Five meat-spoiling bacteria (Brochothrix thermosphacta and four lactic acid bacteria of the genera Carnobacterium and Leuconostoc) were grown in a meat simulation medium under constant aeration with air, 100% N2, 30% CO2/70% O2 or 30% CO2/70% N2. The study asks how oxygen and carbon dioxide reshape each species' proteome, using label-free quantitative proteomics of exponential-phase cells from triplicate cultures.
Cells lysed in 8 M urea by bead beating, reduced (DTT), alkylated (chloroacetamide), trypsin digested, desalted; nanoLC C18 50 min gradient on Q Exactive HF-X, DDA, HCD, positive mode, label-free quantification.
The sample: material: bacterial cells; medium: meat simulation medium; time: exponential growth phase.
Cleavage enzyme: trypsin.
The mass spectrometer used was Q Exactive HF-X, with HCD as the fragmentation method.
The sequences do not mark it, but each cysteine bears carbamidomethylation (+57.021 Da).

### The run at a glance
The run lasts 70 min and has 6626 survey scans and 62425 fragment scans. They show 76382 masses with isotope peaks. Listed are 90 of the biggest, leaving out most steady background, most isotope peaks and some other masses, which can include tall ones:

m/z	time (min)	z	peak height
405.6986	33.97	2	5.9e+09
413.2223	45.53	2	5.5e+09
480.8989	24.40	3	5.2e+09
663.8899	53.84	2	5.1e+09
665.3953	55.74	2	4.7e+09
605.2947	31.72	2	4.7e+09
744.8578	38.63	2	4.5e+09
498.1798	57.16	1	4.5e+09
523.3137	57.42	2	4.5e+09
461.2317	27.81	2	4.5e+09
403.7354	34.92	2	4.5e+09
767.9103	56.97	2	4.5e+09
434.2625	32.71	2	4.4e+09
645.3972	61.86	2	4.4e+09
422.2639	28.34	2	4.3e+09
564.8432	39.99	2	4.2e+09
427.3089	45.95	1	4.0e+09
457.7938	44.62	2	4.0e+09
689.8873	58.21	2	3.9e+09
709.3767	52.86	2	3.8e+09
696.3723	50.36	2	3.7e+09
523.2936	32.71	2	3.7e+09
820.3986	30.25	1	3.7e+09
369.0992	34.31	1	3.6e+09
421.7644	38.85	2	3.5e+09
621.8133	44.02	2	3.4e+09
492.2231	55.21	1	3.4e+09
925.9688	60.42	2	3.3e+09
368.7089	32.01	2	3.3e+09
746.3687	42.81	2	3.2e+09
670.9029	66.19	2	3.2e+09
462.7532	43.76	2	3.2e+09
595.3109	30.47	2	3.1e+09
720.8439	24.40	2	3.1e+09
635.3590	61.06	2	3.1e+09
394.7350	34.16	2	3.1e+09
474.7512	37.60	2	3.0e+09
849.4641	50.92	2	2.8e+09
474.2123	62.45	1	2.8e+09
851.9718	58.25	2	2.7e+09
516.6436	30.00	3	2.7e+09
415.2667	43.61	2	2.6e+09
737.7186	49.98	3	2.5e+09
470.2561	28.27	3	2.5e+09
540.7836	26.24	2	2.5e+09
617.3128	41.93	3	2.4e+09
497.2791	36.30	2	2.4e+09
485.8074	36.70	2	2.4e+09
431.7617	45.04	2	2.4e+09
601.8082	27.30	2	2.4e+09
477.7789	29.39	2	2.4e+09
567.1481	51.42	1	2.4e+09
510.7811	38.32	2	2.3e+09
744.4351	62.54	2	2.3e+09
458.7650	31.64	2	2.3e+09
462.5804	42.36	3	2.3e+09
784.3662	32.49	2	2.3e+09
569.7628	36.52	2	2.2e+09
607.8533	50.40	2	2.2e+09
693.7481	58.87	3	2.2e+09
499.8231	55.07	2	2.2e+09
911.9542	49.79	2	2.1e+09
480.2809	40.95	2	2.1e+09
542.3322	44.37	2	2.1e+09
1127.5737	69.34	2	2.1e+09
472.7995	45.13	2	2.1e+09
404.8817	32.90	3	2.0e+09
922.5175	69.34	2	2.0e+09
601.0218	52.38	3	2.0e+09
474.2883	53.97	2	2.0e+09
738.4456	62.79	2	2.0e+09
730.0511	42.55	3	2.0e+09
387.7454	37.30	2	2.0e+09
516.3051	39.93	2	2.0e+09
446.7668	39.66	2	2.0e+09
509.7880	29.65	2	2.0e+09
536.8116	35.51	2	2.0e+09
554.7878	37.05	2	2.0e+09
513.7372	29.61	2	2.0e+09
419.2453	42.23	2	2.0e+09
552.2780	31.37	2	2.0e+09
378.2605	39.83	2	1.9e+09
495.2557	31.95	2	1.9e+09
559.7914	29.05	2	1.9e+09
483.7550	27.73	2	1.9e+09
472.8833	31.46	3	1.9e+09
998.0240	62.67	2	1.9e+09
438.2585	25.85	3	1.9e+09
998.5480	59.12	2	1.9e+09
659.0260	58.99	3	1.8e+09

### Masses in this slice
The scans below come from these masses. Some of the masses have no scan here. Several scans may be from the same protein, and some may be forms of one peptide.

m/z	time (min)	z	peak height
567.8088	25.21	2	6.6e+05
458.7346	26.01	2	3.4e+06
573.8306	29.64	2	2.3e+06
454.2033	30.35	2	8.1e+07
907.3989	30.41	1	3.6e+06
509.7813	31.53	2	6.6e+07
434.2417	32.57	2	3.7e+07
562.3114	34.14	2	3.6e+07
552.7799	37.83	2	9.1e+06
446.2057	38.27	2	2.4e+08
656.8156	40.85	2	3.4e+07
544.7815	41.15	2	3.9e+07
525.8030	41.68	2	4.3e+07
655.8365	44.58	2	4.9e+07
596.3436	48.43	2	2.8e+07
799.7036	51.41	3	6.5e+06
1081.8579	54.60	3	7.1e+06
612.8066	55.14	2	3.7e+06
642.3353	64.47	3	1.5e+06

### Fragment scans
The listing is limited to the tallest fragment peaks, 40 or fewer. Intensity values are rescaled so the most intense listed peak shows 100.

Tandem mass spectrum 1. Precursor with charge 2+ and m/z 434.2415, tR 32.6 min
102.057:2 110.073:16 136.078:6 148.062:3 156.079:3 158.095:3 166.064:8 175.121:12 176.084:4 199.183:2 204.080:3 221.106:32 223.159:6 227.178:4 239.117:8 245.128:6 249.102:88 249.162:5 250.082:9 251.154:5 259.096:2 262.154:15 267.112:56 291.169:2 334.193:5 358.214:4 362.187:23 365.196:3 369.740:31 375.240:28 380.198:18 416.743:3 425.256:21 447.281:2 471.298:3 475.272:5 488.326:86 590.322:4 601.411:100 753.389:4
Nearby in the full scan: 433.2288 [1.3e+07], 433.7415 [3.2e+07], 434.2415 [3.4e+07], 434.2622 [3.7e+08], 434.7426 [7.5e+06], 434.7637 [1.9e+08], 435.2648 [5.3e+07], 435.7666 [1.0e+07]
Leading candidate: IYEGLSGK selected as M+1 (45%)
From: Metal ABC transporter substrate-binding protein (RAK27_11210, A0AAW9JX80), if the peptide is right
What each peak is:
136.078,imm Y
249.162,a2
291.169,y3
590.322,y6
753.389,y7

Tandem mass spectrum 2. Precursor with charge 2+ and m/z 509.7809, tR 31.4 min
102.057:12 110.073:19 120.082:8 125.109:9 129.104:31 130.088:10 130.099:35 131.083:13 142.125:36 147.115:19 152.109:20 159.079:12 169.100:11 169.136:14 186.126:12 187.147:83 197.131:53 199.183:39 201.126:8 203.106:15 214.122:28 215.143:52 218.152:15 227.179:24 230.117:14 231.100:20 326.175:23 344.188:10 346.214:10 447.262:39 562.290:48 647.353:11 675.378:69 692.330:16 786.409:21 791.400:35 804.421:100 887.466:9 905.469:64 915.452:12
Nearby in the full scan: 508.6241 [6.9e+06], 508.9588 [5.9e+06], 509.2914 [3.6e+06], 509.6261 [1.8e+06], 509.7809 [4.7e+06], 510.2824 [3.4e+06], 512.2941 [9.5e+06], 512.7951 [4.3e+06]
Leading candidate: LTELDTQAK (99%)
From: Metal ABC transporter substrate-binding protein (RAK27_11210, A0AAW9JX80)
What each peak is:
102.057,imm E
129.104,y1-H2O
130.088,y1-NH3
147.115,y1
187.147,a2
197.131,b2-H2O
201.126,y2-NH3
203.106,TE-CO internal
215.143,b2
218.152,y2
230.117,TQ internal
231.100,TE internal
326.175,b3-H2O
344.188,b3
346.214,y3
447.262,y4
562.290,y5
675.378,y6
786.409,y7-H2O
804.421,y7
887.466,y8-H2O
905.469,y8

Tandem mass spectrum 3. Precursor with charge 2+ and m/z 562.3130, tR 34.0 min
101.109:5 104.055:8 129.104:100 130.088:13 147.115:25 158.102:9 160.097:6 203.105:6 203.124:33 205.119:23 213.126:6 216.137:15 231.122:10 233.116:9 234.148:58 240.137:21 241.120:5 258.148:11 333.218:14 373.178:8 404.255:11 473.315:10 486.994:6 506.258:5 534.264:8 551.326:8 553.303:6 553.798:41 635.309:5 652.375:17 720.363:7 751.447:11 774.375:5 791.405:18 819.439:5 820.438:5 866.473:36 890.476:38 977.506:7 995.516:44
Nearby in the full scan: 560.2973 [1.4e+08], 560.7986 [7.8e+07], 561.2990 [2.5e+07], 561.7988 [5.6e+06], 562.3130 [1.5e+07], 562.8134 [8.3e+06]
Leading candidate: KEDVTFAVSK (99%)
From: Metal ABC transporter substrate-binding protein (RAK27_11210, A0AAW9JX80)
What each peak is:
101.109,a1
129.104,y1-H2O
130.088,y1-NH3
147.115,y1
216.137,y2-H2O
234.148,y2
240.137,b2-H2O
241.120,b2-NH3
258.148,b2
333.218,y3
373.178,b3
404.255,y4
551.326,y5
553.303,precursor-H2O^2+
553.798,precursor-NH3^2+
652.375,y6
720.363,b6
751.447,y7
774.375,b7-NH3
791.405,b7
866.473,y8
890.476,b8
977.506,b9
995.516,y9

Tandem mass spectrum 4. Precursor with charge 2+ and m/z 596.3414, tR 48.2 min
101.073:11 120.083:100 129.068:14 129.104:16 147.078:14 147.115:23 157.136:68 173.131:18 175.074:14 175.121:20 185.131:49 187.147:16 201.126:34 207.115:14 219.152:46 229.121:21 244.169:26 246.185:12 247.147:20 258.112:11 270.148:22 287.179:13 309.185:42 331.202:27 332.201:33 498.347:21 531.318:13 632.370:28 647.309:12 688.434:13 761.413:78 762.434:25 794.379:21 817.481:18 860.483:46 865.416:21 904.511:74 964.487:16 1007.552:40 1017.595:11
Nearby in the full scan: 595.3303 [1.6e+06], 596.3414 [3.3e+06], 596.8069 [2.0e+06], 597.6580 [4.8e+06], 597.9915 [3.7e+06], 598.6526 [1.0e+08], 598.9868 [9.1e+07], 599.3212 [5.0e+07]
Leading candidate: ALFVETSISPK (99%)
From: Metal ABC transporter substrate-binding protein (RAK27_11210, A0AAW9JX80)
What each peak is:
120.083,imm F
129.104,y1-H2O
147.115,y1
157.136,a2
173.131,SI-CO internal
185.131,b2
201.126,SI internal
219.152,FV-CO internal
229.121,VE internal
244.169,y2
247.147,FV internal
331.202,y3
332.201,b3
531.318,y5
632.370,y6
761.413,y7
860.483,y8
1007.552,y9
Probably co-isolated: SSISEDLTIVK, 2+, precursor 596.34. Ions: b2 175.074, y2 246.185, y6 688.434, y7 817.481, y8 904.511, y9 1017.595

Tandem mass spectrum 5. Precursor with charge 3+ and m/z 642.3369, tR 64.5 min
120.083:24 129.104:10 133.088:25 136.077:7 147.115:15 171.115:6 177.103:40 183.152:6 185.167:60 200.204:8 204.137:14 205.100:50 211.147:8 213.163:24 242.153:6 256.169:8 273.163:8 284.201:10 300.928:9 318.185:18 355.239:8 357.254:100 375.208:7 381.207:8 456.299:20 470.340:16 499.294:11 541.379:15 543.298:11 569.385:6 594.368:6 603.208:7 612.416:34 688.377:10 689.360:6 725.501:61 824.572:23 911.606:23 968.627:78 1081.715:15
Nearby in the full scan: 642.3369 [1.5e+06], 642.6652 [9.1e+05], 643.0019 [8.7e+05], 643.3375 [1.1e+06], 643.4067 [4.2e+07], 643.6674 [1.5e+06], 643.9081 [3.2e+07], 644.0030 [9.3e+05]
Leading candidate: unassigned

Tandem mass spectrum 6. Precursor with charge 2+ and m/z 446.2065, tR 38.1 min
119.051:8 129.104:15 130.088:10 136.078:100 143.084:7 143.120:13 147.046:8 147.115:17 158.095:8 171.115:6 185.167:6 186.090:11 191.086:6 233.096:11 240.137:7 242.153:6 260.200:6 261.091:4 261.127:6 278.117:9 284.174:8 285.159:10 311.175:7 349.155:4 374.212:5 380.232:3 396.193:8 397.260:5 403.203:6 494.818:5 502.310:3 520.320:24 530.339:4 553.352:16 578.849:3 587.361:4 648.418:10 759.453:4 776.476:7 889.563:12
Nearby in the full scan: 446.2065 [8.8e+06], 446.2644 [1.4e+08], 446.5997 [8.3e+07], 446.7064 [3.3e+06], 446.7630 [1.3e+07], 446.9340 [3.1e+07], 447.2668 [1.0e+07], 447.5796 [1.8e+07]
Leading candidate: SMDFYTK (60%)
From: Aldoketomutase (RAK27_08450, A0AAW9JYW8), if the peptide is right
What each peak is:
130.088,y1-NH3
136.078,imm Y
147.115,y1
191.086,a2

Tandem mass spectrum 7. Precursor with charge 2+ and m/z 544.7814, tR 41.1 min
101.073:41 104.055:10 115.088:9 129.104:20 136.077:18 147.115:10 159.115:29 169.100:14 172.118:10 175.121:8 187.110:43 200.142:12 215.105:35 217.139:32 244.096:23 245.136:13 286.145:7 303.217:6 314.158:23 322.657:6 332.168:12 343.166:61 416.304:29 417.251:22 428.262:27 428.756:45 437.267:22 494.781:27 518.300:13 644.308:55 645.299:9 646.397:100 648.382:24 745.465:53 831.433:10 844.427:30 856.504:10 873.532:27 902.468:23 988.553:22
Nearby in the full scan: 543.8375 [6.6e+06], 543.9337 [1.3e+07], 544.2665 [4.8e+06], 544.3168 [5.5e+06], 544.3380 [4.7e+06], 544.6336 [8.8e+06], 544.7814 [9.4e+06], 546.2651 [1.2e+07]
Leading candidate: MLSIPEENR (98%)
From: Metal ABC transporter substrate-binding protein (RAK27_11210, A0AAW9JX80)
What each peak is:
104.055,imm M
175.121,y1
217.139,a2
245.136,b2
314.158,b3-H2O
322.657,y5^2+
332.168,b3
644.308,y5
844.427,y7

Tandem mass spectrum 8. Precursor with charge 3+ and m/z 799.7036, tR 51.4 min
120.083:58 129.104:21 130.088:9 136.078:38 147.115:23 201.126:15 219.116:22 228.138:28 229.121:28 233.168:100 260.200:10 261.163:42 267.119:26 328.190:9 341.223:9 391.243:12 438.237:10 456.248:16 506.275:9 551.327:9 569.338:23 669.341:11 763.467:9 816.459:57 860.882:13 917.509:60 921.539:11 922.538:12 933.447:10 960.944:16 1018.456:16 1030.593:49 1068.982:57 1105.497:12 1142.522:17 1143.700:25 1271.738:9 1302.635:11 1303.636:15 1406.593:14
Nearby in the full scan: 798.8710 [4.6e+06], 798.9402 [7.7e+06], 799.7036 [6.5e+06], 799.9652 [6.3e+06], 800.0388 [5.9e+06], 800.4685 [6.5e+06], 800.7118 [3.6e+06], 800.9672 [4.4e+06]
Leading candidate: IFTDSLADKGEDGDTYYDMIK (90%)
From: Metal ABC transporter substrate-binding protein (RAK27_11210, A0AAW9JX80)
What each peak is:
120.083,imm F
129.104,y1-H2O
130.088,y1-NH3
136.078,imm Y
147.115,y1
201.126,SL internal
233.168,a2
260.200,y2
261.163,b2
391.243,y3
506.275,y4
669.341,y5
860.882,y15^2+
933.447,y7
960.944,y17^2+
1018.456,y18^2+
1068.982,y19^2+
1105.497,y9
1142.522,y20^2+
1406.593,y12
Probably co-isolated: EVVQLITPGTAIETK, 2+, precursor 799.96. Ions: b2 229.121, b3 328.190, b4 456.248, b5 569.338, y8 816.459, y9 917.509, y10 1030.593, y12 1271.738

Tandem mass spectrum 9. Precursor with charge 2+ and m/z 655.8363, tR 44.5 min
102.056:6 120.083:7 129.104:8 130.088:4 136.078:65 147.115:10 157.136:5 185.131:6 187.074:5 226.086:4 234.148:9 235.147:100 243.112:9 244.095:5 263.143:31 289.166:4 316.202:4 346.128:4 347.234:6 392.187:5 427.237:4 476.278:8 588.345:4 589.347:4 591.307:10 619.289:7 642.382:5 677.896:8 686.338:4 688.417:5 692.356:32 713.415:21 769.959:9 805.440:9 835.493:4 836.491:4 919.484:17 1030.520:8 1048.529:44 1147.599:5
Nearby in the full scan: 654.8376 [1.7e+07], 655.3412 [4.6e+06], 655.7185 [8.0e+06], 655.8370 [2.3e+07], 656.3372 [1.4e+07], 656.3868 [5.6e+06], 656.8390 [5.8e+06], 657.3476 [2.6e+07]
Leading candidate: YVENITDELSK (99%)
From: Metal ABC transporter substrate-binding protein (RAK27_11210, A0AAW9JX80)
What each peak is:
102.056,imm E
129.104,y1-H2O
130.088,y1-NH3
136.078,imm Y
147.115,y1
226.086,EN-H2O internal
234.148,y2
235.147,a2
244.095,EN internal
263.143,b2
346.128,TDE internal
347.234,y3
392.187,b3
476.278,y4
591.307,y5
692.356,y6
805.440,y7
919.484,y8
1030.520,y9-H2O
1048.529,y9
1147.599,y10

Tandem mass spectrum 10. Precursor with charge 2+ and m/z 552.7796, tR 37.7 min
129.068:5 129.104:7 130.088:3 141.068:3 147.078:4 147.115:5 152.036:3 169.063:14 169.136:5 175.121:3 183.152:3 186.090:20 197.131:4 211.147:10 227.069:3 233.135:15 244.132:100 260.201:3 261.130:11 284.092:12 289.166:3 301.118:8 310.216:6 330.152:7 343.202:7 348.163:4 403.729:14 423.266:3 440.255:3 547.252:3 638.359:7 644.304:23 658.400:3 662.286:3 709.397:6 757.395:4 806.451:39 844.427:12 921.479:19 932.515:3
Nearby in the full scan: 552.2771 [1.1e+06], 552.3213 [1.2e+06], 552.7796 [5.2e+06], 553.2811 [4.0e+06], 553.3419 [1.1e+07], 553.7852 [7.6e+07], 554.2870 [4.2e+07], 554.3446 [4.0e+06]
Relative to scan 7, this peptide measures about 16.00 Da heavier. The peaks in common include scan 7's y1, y5 and y7. Shifted by that mass: scan 7's b2 to 261.130, b3 to 348.163.
Leading candidate: M[Oxidation]LSIPEENR (99%)
From: Metal ABC transporter substrate-binding protein (RAK27_11210, A0AAW9JX80)
What each peak is:
175.121,y1
197.131,b2-CH4SO
233.135,a2
261.130,b2
289.166,y2
330.152,b3-H2O
348.163,b3
547.252,y4
644.304,y5
757.395,y6
844.427,y7

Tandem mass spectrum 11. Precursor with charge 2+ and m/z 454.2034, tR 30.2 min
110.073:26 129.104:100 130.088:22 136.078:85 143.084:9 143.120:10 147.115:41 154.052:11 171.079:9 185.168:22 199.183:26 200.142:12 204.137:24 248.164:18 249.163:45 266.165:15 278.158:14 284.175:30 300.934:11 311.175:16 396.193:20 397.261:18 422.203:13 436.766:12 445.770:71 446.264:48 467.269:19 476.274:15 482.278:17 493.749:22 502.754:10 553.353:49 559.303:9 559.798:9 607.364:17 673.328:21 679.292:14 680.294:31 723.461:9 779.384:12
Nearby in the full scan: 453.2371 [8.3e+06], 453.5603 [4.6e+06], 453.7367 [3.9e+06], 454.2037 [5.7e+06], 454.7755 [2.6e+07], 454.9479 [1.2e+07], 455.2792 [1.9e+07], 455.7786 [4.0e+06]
Leading candidate: SM[Oxidation]DFYTK (95%)
From: Aldoketomutase (RAK27_08450, A0AAW9JYW8)
What each peak is:
130.088,y1-NH3
136.078,imm Y
147.115,y1
248.164,y2
673.328,y5

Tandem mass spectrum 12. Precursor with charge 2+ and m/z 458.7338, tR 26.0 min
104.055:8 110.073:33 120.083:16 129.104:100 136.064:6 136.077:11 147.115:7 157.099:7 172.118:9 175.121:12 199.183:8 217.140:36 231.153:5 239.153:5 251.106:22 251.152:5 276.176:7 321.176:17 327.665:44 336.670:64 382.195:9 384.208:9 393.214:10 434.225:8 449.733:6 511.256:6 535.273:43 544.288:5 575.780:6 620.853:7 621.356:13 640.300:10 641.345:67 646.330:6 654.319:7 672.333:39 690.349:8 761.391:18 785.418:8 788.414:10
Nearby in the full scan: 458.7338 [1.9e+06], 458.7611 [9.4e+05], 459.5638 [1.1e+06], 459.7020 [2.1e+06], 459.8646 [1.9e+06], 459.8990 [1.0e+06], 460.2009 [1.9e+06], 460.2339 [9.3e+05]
Leading candidate: MLHTCVR (99%)
From: Aldoketomutase (RAK27_08450, A0AAW9JYW8)
What each peak is:
104.055,imm M
110.073,imm H
175.121,y1
217.140,a2
251.152,LH internal
327.665,y5-H2O^2+
336.670,y5^2+
382.195,b3
384.208,y6-H2O^2+
393.214,y6^2+
434.225,y3
449.733,precursor-H2O^2+
535.273,y4
654.319,y5-H2O
672.333,y5
785.418,y6

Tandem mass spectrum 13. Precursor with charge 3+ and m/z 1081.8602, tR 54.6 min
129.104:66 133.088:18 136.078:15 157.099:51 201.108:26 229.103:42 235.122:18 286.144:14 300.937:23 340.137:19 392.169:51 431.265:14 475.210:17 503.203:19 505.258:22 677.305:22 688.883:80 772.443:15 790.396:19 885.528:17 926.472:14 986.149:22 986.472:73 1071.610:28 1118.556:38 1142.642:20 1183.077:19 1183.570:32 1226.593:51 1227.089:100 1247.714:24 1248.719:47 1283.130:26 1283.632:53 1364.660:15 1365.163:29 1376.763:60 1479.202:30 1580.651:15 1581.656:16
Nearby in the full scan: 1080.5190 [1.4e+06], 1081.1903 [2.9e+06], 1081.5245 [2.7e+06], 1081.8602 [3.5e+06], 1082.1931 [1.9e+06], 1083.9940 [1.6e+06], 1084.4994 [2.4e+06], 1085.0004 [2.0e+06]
Leading candidate: GVEPMYLSEAGQETEEDPHAWLNVQNGIK selected as M+2 (90%)
From: Metal ABC transporter substrate-binding protein (RAK27_11210, A0AAW9JX80)
What each peak is:
129.104,a2
136.078,imm Y
157.099,b2
201.108,PM-CO internal
229.103,PM internal
235.122,PH internal
286.144,b3
392.169,PMY internal
431.265,y4
505.258,PMYL internal
677.305,b6
688.883,y12^2+
772.443,y7
790.396,b7
885.528,y8
986.149,y26^3+
1071.610,y9
1118.556,y20^2+
1142.642,y10
1183.077,y21^2+
1183.570,y21^2+ iso1
1226.593,y22^2+
1227.089,y22^2+ iso1
1283.130,y23^2+
1283.632,y23^2+ iso1
1364.660,y24^2+
1365.163,y24^2+ iso1
1376.763,y12

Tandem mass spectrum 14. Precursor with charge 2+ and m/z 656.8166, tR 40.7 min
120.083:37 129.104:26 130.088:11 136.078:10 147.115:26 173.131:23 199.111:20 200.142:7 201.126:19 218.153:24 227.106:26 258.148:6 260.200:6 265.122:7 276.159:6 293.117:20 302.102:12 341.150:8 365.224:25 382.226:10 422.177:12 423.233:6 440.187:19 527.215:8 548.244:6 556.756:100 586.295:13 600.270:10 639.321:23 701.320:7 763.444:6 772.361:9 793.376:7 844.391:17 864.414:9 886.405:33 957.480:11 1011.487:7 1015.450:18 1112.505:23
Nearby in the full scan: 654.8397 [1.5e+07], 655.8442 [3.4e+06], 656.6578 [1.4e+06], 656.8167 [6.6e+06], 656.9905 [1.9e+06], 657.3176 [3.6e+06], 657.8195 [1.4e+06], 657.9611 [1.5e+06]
Leading candidate: ISPENADYFQ[Deamidated]K (99%)
From: Metal ABC transporter substrate-binding protein (RAK27_11210, A0AAW9JX80)
What each peak is:
120.083,imm F
129.104,y1-H2O
130.088,y1-NH3
136.078,imm Y
147.115,y1
173.131,a2
199.111,PE-CO internal
201.126,b2
227.106,PE internal
258.148,y2-H2O
276.159,y2
341.150,PEN internal
423.233,y3
440.187,YFQ[Deamidated] internal
527.215,PENAD internal
548.244,y9-NH3^2+
556.756,y9^2+
586.295,y4
600.270,y10^2+
701.320,y5
772.361,y6
886.405,y7
1015.450,y8
1112.505,y9

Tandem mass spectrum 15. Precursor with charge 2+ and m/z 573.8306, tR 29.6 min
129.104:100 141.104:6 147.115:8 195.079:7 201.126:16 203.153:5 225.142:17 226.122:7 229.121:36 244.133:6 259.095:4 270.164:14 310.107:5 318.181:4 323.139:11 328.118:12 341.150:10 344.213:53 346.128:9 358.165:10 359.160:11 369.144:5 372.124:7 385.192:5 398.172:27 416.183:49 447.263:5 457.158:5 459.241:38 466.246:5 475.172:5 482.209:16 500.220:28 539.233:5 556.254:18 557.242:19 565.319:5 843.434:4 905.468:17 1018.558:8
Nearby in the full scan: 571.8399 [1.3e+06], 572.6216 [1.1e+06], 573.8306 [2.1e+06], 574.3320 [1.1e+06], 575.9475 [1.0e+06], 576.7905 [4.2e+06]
Compared with scan 2, the neutral mass is about 128.10 Da heavier. The peaks in common include scan 2's y1, y4 and y8.
Leading candidate: KLTELDTQAK (75%)
From: Metal ABC transporter substrate-binding protein (RAK27_11210, A0AAW9JX80), if the peptide is right
What each peak is:
147.115,y1
201.126,y2-NH3
447.263,y4
565.319,precursor-NH3^2+
905.468,y8
1018.558,y9

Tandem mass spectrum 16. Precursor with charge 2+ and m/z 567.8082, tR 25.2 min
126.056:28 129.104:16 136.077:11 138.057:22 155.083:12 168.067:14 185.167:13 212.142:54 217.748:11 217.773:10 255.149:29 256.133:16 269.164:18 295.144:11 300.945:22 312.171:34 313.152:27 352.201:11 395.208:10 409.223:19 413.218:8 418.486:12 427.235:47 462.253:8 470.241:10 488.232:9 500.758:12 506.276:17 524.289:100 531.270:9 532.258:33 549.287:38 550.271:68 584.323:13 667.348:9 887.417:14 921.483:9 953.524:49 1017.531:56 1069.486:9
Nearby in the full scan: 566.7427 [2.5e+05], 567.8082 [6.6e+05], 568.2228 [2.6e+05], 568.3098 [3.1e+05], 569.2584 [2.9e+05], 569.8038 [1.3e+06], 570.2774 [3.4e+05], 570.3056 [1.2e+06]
Leading candidate: no reliable match

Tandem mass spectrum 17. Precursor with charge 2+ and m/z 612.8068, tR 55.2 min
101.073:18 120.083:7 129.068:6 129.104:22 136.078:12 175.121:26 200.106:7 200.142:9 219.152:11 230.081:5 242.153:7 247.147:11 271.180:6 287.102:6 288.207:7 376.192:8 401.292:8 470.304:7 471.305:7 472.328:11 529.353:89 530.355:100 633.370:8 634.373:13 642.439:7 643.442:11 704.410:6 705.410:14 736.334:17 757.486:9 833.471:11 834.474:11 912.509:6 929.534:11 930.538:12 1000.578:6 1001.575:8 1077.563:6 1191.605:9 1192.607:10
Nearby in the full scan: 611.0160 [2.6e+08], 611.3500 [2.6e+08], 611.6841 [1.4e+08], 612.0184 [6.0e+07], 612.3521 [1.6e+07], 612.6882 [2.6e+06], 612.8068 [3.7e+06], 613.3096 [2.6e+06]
Leading candidate: unassigned

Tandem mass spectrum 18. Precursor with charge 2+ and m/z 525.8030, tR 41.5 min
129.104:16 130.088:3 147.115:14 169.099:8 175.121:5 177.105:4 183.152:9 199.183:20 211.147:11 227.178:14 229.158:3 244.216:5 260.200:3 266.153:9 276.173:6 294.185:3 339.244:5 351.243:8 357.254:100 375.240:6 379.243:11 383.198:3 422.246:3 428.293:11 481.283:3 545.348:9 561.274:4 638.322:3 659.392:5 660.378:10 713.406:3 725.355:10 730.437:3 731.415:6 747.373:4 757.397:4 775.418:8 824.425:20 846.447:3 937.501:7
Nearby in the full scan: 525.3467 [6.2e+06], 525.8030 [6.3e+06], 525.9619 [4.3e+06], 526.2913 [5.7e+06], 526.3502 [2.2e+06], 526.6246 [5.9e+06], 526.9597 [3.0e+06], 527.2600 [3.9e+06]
Leading candidate: ILVSSEGAFK (99%)
From: Metal ABC transporter substrate-binding protein (RAK27_11210, A0AAW9JX80)
What each peak is:
129.104,y1-H2O
130.088,y1-NH3
147.115,y1
199.183,a2
227.178,b2
276.173,y2-H2O
294.185,y2
422.246,y4
638.322,y6
725.355,y7
824.425,y8

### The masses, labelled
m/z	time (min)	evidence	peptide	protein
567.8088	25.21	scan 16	no label	-
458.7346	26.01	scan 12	MLHTCVR	Aldoketomutase (A0AAW9JYW8)
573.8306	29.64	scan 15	KLTELDTQAK (uncertain)	Metal ABC transporter substrate-binding protein (A0AAW9JX80), if the peptide is right
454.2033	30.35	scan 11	SM[Oxidation]DFYTK	Aldoketomutase (A0AAW9JYW8)
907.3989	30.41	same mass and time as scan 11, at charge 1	SM[Oxidation]DFYTK	Aldoketomutase (A0AAW9JYW8)
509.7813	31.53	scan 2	LTELDTQAK	Metal ABC transporter substrate-binding protein (A0AAW9JX80)
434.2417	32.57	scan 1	IYEGLSGK selected as M+1 (only a guess)	Metal ABC transporter substrate-binding protein (A0AAW9JX80), if the peptide is right
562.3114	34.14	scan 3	KEDVTFAVSK	Metal ABC transporter substrate-binding protein (A0AAW9JX80)
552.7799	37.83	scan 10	M[Oxidation]LSIPEENR	Metal ABC transporter substrate-binding protein (A0AAW9JX80)
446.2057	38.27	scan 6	SMDFYTK (uncertain)	Aldoketomutase (A0AAW9JYW8), if the peptide is right
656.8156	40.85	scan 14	ISPENADYFQ[Deamidated]K	Metal ABC transporter substrate-binding protein (A0AAW9JX80)
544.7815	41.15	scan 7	MLSIPEENR	Metal ABC transporter substrate-binding protein (A0AAW9JX80)
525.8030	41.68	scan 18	ILVSSEGAFK	Metal ABC transporter substrate-binding protein (A0AAW9JX80)
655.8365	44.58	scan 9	YVENITDELSK	Metal ABC transporter substrate-binding protein (A0AAW9JX80)
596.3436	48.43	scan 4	ALFVETSISPK	Metal ABC transporter substrate-binding protein (A0AAW9JX80)
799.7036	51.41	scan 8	IFTDSLADKGEDGDTYYDMIK	Metal ABC transporter substrate-binding protein (A0AAW9JX80)
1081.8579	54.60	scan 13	GVEPMYLSEAGQETEEDPHAWLNVQNGIK selected as M+2	Metal ABC transporter substrate-binding protein (A0AAW9JX80)
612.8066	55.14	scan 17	no label	-
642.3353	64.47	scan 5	no label	-

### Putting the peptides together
- Scans 2, 3, 4, 7, 8, 9, 10, 13, 14 and 18: 9 peptides of Metal ABC transporter substrate-binding protein (RAK27_11210, A0AAW9JX80). These scans cover residues 114-174, 183-191, 194-212, 253-263 and 280-300 of its 315 residues. Scans 1 and 15 may belong here too.
- Scans 11 and 12: 2 peptides of Aldoketomutase (RAK27_08450, A0AAW9JYW8). These scans cover residues 5-11 and 18-24 of its 126 residues. Scan 6 may belong here too.